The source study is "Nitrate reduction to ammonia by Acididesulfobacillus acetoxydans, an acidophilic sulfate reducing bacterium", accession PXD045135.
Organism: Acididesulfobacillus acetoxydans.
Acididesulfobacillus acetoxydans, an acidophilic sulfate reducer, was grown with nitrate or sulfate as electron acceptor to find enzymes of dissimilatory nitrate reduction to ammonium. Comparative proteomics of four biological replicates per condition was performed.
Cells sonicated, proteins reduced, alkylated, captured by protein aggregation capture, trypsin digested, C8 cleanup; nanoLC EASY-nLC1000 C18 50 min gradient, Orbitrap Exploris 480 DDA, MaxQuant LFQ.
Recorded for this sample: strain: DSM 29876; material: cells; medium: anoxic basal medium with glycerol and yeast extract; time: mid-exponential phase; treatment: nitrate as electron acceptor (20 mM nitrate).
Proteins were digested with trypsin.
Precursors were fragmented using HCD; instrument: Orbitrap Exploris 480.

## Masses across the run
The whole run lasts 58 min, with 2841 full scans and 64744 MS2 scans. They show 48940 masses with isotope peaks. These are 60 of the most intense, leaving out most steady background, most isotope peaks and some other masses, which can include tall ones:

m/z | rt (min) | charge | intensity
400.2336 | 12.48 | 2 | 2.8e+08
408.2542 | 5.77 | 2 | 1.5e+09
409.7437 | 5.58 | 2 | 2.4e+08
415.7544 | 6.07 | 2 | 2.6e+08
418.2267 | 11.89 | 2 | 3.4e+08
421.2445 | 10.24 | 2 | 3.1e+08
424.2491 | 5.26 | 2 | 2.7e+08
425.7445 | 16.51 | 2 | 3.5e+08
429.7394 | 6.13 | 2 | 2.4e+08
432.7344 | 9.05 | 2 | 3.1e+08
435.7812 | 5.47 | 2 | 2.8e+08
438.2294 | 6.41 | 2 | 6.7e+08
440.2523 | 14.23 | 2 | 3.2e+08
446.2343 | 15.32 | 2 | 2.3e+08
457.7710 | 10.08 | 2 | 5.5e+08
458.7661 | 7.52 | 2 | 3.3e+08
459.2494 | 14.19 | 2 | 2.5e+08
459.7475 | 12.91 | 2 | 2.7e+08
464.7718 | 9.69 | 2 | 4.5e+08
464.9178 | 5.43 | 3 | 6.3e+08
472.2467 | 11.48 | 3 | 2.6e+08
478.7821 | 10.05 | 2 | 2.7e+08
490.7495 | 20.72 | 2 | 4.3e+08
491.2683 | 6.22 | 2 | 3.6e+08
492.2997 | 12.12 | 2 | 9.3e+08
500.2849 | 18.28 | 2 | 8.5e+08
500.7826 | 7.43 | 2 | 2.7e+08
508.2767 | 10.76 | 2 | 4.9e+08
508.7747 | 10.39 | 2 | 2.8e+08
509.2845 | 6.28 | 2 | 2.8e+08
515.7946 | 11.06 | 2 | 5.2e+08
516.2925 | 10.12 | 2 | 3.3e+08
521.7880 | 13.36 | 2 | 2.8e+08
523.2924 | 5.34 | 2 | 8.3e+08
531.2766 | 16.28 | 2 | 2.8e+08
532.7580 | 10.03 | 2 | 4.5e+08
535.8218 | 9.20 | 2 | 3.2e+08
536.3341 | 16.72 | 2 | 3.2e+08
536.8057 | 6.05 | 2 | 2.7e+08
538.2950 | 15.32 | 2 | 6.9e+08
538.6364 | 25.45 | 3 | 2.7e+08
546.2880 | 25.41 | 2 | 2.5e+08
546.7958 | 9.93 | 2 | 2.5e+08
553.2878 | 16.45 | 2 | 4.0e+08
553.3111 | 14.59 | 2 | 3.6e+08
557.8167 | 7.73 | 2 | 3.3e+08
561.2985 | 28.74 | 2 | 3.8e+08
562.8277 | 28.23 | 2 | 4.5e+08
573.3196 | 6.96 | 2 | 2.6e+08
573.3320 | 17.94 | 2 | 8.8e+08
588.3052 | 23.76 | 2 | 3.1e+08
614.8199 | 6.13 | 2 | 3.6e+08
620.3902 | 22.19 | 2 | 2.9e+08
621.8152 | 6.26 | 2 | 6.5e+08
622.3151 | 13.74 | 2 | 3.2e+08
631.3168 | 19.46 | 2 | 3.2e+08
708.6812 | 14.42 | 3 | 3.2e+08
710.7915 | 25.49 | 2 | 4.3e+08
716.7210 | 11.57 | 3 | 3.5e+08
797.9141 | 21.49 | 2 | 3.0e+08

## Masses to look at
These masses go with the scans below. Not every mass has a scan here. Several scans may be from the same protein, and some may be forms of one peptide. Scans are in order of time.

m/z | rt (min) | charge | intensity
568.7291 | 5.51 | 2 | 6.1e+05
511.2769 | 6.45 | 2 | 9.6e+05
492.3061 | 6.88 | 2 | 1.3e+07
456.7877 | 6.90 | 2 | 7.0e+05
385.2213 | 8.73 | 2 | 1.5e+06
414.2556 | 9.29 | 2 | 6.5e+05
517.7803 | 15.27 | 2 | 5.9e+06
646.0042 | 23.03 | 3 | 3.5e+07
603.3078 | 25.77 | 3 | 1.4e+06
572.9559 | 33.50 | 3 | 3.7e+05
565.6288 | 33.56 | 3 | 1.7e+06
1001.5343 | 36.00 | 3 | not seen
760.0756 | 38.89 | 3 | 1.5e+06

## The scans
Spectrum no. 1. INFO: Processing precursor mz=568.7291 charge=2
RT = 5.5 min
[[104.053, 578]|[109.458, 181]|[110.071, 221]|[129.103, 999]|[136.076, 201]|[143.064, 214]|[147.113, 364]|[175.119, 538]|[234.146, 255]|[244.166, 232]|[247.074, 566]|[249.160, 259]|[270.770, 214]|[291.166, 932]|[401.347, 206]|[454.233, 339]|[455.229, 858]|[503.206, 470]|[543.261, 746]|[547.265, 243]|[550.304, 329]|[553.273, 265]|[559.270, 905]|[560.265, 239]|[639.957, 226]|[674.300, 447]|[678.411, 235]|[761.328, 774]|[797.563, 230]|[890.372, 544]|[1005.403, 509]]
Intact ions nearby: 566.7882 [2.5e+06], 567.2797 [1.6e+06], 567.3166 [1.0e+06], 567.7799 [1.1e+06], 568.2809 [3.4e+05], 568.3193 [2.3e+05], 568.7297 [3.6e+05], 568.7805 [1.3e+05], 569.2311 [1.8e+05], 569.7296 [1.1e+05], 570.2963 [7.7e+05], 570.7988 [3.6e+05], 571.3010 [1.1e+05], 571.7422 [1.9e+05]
Identified fragments: 761.33 (y7); 543.26 (y5); 104.05 (Imm-M); 247.07 (b2); 890.37 (y8); 175.12 (y1); 1005.40 (y9); 503.21 (y9^2); 674.30 (y6); 110.07 (Imm-H)
Proposed peptide: MDESMGHSSR - 99%

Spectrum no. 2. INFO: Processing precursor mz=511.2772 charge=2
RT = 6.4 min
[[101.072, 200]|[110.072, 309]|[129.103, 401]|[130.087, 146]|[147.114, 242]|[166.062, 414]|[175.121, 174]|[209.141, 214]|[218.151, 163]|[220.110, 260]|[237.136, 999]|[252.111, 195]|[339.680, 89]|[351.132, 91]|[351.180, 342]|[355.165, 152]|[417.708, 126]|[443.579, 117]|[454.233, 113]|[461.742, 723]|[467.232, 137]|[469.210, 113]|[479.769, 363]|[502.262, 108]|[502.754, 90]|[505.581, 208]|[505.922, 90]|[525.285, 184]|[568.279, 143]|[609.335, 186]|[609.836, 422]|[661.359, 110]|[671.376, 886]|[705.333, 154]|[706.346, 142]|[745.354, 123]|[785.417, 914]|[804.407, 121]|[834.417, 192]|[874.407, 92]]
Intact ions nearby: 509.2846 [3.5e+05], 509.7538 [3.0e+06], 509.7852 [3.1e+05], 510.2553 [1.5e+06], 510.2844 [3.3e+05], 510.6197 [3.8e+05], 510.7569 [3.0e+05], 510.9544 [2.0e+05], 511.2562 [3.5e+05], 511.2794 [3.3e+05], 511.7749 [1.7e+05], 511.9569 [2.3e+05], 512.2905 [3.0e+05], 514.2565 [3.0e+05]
Identified fragments: 237.14 (b2); 785.42 (y7); 671.38 (y6); 461.74 (y8^2); 129.10 (y1-H2O); 351.18 (b3); 110.07 (Imm-H); 147.11 (y1); 209.14 (a2); 101.07 (Imm-Q); 252.11 (internal-HN); 218.15 (y2); 705.33 (b6); 355.17 (internal-PQE); 130.09 (y1-NH3); 804.41 (b7); 469.21 (internal-NPQE); 454.23 (internal-PQEV)
Proposed peptide: VHNPQEVAK - 99%

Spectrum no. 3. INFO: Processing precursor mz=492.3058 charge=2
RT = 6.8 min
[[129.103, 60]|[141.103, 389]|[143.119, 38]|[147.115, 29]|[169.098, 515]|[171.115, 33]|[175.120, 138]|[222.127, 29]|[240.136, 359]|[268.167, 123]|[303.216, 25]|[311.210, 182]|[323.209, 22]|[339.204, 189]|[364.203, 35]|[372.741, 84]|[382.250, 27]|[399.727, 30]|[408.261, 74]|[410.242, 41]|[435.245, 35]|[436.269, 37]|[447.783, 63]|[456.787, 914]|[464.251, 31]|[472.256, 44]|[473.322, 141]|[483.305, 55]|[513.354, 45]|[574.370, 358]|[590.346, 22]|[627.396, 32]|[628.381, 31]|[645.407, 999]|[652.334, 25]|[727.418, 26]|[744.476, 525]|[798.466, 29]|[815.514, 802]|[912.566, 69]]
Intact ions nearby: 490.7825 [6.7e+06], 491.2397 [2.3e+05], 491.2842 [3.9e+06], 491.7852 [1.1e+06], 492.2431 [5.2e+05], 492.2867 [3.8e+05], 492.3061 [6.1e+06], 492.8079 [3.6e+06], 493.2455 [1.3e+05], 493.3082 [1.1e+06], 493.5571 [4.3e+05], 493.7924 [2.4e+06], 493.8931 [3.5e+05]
Identified fragments: 645.41 (y6); 456.79 (y9^2); 815.51 (y8); 744.48 (y7); 169.10 (b2); 141.10 (a2); 240.14 (b3); 574.37 (y5); 339.20 (b4); 311.21 (a4); 473.32 (y4); 175.12 (y1); 268.17 (internal-PAV); 372.74 (y7^2); 408.26 (y8^2); 912.57 (y9); 447.78 (y9-H2O^2); 483.31 (p-H2O^2); 410.24 (b5); 143.12 (internal-AV-CO); 171.12 (internal-AV); 627.40 (y6-H2O); 628.38 (y6-NH3); 222.13 (b3-H2O); 382.25 (a5); 303.22 (y2); 323.21 (y6^2)
Proposed peptide: APAVATGIKR - 99%

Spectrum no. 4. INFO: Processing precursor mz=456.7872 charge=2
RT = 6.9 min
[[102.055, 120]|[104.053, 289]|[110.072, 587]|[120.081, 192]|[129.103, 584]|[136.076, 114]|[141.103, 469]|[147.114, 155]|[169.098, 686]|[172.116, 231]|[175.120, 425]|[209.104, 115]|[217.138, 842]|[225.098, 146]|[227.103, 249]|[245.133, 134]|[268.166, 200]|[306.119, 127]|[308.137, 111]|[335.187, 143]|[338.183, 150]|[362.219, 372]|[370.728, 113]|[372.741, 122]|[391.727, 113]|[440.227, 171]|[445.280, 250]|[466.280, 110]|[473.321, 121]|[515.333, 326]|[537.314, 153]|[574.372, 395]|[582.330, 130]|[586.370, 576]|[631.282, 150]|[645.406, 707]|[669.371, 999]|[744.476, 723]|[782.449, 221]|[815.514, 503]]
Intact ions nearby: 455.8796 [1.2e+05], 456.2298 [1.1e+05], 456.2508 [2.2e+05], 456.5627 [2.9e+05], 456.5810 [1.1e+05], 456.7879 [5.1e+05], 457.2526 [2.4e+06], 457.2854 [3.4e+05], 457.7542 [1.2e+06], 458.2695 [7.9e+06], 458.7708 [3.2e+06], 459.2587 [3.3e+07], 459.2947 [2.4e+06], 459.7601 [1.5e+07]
Relative to scan 3, this peptide measures about 71.04 Da lighter. The two peak together, so the shorter may have broken off the longer in the ion source. The peaks in common include that scan's y1, y4, y5, y6, y7, y7^2 and y8. Moved by the same mass: that scan's b3 to 169.10 (b2 here), b4 to 268.17 (b3 here).
Identified fragments: 744.48 (y7); 645.41 (y6); 169.10 (b2); 815.51 (y8); 141.10 (a2); 175.12 (y1); 574.37 (y5); 268.17 (b3); 372.74 (y7^2); 473.32 (y4)
Proposed peptide: PAVATGIKR - 99%

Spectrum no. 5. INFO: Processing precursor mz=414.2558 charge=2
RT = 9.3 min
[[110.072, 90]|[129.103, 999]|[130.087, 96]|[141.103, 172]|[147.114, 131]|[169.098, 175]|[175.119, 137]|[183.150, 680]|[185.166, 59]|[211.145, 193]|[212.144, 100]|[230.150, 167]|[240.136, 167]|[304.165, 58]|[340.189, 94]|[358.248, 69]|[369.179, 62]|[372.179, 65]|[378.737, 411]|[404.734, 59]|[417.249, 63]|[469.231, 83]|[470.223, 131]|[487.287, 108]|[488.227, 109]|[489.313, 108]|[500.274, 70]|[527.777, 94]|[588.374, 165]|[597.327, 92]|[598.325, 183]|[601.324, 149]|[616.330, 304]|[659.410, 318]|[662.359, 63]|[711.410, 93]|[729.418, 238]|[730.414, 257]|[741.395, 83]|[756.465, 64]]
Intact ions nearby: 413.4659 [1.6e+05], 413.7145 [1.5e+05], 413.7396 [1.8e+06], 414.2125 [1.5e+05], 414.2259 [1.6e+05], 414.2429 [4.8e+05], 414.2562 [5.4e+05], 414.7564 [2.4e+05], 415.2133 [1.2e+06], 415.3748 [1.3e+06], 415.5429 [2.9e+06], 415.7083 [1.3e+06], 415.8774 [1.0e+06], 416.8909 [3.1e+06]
Against scan 3, this peptide measures about 156.10 Da lighter. Shared peaks include scan 3's b2 and b3. Moved by the same mass, divided by the ion's charge: that scan's y2 to 147.11 (y1 here), y7 to 588.37 (y6 here), y8 to 659.41 (y7 here), y9 to 756.47 (y8 here), y9^2 to 378.74 (y8^2 here).
Identified fragments: 129.10 (y1-H2O); 378.74 (y8^2); 659.41 (y7); 169.10 (b2); 141.10 (a2); 240.14 (b3); 588.37 (y6); 147.11 (y1); 130.09 (y1-NH3); 756.47 (y8)
Proposed peptide: APAVATGIK - 99%

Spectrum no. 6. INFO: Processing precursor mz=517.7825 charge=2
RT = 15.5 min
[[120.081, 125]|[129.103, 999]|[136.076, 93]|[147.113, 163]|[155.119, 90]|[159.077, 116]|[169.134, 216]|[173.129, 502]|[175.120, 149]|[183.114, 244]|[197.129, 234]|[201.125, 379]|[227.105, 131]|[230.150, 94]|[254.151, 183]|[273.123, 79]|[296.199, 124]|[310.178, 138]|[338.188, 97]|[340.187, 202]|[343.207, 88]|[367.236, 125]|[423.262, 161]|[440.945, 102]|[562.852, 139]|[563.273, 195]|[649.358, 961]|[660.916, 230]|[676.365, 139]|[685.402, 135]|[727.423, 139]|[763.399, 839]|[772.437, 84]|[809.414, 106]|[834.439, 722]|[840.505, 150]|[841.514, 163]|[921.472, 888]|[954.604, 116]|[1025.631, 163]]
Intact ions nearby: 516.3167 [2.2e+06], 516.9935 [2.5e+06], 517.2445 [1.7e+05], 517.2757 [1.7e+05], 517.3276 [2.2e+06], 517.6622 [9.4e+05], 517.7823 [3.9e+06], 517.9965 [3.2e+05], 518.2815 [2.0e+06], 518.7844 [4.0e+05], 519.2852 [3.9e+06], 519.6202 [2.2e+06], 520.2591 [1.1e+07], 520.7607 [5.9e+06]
Identified fragments: 129.10 (y1-H2O); 649.36 (y5); 921.47 (y8); 763.40 (y6); 834.44 (y7); 173.13 (a2); 201.13 (b2); 183.11 (b2-H2O); 340.19 (internal-PEL); 254.15 (b3-H2O); 147.11 (y1); 423.26 (y3); 310.18 (y2); 227.11 (internal-PE); 159.08 (internal-SA); 136.08 (Imm-Y); 273.12 (internal-SAN)
Proposed peptide: LSANPELYK - 99%

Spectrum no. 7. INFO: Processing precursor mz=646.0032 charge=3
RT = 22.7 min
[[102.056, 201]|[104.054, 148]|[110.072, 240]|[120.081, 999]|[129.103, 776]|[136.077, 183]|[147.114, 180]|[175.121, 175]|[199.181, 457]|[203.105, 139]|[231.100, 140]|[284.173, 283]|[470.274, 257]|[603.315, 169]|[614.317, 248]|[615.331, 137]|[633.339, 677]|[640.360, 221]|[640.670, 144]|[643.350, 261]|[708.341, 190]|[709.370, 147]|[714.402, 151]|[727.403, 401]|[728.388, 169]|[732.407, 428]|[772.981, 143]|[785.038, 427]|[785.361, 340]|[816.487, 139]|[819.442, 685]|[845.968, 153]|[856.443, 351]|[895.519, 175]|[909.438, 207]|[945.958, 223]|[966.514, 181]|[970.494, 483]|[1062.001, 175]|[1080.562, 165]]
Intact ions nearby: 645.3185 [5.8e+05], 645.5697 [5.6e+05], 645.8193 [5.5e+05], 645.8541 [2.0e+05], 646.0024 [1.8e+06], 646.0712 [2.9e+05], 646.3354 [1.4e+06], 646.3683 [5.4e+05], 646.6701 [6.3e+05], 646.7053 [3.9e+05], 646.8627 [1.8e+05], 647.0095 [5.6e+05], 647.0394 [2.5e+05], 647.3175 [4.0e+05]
Identified fragments: 120.08 (Imm-F); 129.10 (y1-H2O); 819.44 (y7); 633.34 (y5); 970.49 (b9); 732.41 (y6); 727.40 (b7); 856.44 (b8); 284.17 (y2); 470.27 (y4); 614.32 (b6); 110.07 (Imm-H); 102.06 (Imm-E); 136.08 (Imm-Y); 966.51 (y8); 147.11 (y1); 1080.56 (y9); 714.40 (y6-H2O); 615.33 (y5-H2O)
Proposed peptide: KAVEEGLENFSVYSVHK - 99%

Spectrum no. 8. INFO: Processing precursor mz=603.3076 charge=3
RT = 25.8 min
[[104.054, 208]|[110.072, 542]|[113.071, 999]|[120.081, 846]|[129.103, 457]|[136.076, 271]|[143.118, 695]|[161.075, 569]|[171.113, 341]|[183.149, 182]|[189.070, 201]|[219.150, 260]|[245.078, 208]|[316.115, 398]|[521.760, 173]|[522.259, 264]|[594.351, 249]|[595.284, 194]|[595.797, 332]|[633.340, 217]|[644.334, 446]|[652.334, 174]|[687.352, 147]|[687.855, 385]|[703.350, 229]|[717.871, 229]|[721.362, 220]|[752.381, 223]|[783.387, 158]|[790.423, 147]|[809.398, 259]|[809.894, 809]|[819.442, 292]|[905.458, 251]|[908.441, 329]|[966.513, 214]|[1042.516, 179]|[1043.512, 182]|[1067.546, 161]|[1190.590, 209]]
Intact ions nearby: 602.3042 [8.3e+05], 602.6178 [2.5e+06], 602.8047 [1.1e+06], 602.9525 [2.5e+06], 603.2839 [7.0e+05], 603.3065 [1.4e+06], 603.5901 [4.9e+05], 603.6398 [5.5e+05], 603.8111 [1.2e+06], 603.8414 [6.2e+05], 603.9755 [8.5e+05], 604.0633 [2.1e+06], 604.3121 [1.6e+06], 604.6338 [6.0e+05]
Against scan 7, the neutral mass is about 128.09 Da lighter. Shared peaks include that scan's y5, y7 and y8.
Identified fragments: 120.08 (Imm-F); 143.12 (a2); 110.07 (Imm-H); 129.10 (y1-H2O); 316.12 (internal-EEG); 171.11 (b2); 819.44 (y7); 136.08 (Imm-Y); 633.34 (y5); 966.51 (y8)
Proposed peptide: AVEEGLENFSVYSVHK - 90%

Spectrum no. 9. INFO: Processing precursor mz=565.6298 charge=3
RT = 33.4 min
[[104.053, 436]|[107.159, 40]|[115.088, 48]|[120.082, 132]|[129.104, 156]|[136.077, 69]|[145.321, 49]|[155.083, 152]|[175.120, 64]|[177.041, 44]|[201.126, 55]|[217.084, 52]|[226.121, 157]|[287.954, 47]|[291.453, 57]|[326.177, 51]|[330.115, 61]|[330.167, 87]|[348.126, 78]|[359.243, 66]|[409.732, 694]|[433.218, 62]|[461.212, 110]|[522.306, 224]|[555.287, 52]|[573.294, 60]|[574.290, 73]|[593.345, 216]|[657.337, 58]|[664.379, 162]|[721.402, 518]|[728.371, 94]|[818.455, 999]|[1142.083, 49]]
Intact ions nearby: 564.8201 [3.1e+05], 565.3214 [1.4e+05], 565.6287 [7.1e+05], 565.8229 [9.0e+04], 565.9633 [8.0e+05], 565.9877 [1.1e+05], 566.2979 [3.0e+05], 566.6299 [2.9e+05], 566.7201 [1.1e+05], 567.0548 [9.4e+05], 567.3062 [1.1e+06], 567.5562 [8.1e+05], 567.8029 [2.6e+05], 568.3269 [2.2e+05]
Identified fragments: 818.46 (y8); 409.73 (y8^2); 721.40 (y7); 104.05 (Imm-M); 522.31 (y4); 593.35 (y5); 664.38 (y6); 226.12 (internal-PGA); 155.08 (internal-PG); 461.21 (b4); 728.37 (b7-H2O); 330.17 (internal-SEI); 348.13 (b3); 574.29 (b5); 136.08 (Imm-Y); 359.24 (y3); 175.12 (y1); 330.12 (b3-H2O); 217.08 (internal-SE)
Proposed peptide: MSEILATMPGAAYIAR - 99%

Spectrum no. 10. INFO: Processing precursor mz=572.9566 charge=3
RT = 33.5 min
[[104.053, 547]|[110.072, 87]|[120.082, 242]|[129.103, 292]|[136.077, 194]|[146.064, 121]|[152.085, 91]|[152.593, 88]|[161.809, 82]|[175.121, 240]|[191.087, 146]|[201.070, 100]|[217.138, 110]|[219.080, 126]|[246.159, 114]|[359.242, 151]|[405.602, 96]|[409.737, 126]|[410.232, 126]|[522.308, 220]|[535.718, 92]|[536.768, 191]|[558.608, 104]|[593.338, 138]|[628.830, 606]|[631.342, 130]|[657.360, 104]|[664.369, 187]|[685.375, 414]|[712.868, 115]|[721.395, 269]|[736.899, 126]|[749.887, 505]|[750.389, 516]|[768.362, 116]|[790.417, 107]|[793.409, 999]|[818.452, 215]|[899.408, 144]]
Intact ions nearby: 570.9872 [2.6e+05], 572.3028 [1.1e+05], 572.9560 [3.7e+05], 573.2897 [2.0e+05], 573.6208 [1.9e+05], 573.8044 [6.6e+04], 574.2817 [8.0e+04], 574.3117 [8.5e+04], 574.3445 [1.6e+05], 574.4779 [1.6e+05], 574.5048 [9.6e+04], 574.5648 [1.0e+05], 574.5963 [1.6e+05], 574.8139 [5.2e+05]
Identified fragments: none
Proposed peptide: no reliable match

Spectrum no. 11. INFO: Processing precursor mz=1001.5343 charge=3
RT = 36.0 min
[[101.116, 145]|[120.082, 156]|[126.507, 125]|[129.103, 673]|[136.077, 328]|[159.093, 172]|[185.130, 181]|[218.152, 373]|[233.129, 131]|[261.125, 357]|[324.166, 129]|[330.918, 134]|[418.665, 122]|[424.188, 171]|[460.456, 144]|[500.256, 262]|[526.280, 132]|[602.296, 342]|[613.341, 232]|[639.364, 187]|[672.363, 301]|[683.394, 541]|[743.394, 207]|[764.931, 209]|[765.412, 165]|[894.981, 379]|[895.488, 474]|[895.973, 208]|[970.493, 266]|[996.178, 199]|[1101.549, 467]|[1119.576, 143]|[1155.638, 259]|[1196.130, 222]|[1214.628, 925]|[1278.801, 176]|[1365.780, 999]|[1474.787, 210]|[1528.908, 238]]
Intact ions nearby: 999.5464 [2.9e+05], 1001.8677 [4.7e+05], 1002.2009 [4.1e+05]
Identified fragments: 1365.78 (y13); 1214.63 (b10); 683.39 (y13^2); 895.49 (y16^2 iso1); 1101.55 (b9); 894.98 (y16^2); 218.15 (y2); 261.13 (internal-PY); 136.08 (Imm-Y); 672.36 (y6); 970.49 (b8); 500.26 (b4); 1155.64 (y11); 613.34 (b5); 764.93 (y14^2); 743.39 (y7); 185.13 (b2); 159.09 (Imm-W); 424.19 (internal-PYY); 233.13 (internal-PY-CO)
Proposed peptide: ALEWLKDNMIPYYPLGVQKAPEEVKA - 90%

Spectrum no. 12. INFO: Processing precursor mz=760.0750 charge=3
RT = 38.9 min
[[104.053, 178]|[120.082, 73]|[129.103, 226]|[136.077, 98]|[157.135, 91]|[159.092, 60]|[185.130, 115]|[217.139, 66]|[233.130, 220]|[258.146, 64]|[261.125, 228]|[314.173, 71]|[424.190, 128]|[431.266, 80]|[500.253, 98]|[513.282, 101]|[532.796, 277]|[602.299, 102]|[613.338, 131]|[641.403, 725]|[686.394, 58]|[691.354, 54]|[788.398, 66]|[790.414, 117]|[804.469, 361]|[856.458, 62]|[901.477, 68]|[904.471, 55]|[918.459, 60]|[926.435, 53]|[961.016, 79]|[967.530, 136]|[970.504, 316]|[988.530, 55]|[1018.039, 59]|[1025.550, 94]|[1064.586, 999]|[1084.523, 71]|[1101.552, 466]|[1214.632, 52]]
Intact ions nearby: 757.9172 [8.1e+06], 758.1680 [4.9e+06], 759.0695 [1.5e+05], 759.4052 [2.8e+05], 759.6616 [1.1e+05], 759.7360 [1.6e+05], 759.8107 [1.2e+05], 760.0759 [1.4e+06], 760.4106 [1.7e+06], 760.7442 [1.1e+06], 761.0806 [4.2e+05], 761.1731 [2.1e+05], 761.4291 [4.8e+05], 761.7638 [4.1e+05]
Relative to scan 11, this peptide measures about 724.38 Da lighter. Shared peaks include that scan's b2, b4, b5, b8, b9 and b10. Shifted by that mass, divided by the ion's charge: that scan's y11 to 431.27 (y4 here), y13 to 641.40 (y6 here), y16^2 to 532.80 (y9^2 here).
Identified fragments: 1064.59 (y9); 641.40 (y6); 1101.55 (b9); 804.47 (y7); 970.50 (b8); 532.80 (y9^2); 261.13 (internal-PY); 129.10 (y1-H2O); 233.13 (internal-PY-CO); 104.05 (Imm-M); 967.53 (y8); 613.34 (b5); 424.19 (internal-PYY); 185.13 (b2); 500.25 (b4); 136.08 (Imm-Y); 157.14 (a2); 431.27 (y4); 1084.52 (b9-NH3); 314.17 (b3); 258.15 (y2-NH3); 856.46 (b7); 159.09 (Imm-W); 691.35 (internal-PYYPLG); 1214.63 (b10)
Proposed peptide: ALEWLKDNMIPYYPLGVQK - 99%

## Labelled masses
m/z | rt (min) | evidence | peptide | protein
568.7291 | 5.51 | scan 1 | MDESMGHSSR | DUF4264 domain-containing protein (A0A8S0VWV7)
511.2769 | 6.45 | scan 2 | VHNPQEVAK | Ketoisovalerate oxidoreductase subunit VorA (A0A8S0XY86)
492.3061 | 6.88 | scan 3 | APAVATGIKR | Ketoisovalerate oxidoreductase subunit VorA (A0A8S0XY86)
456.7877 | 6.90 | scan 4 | PAVATGIKR | Ketoisovalerate oxidoreductase subunit VorA (A0A8S0XY86)
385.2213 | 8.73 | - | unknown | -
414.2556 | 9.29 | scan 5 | APAVATGIK | Ketoisovalerate oxidoreductase subunit VorA (A0A8S0XY86)
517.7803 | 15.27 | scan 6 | LSANPELYK | DUF4264 domain-containing protein (A0A8S0VWV7)
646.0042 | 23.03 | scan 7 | KAVEEGLENFSVYSVHK | Hydrogenase expression/formation protein HypD (A0A8S0XVB3)
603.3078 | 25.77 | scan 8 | AVEEGLENFSVYSVHK | Hydrogenase expression/formation protein HypD (A0A8S0XVB3)
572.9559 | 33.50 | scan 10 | unknown | -
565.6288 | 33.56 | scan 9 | MSEILATMPGAAYIAR | Ketoisovalerate oxidoreductase subunit VorA (A0A8S0XY86)
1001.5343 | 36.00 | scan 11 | ALEWLKDNMIPYYPLGVQKAPEEVKA | Ketoisovalerate oxidoreductase subunit VorA (A0A8S0XY86)
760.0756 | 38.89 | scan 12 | ALEWLKDNMIPYYPLGVQK | Ketoisovalerate oxidoreductase subunit VorA (A0A8S0XY86)

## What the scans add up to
- Scans 1 and 6: 2 peptides of DUF4264 domain-containing protein (DEACI_1937, A0A8S0VWV7). These scans cover residues 1-10 and 25-33 of its 66 residues.
- Scans 2, 3, 4, 5, 9, 11 and 12: 7 peptides of Ketoisovalerate oxidoreductase subunit VorA (DEACI_2535, A0A8S0XY86). These scans cover residues 72-81, 160-175, 178-186 and 224-249 of its 249 residues.
- Scans 7 and 8: 2 peptides of Hydrogenase expression/formation protein HypD (DEACI_0829, A0A8S0XVB3). These scans cover residues 168-184 of its 378 residues.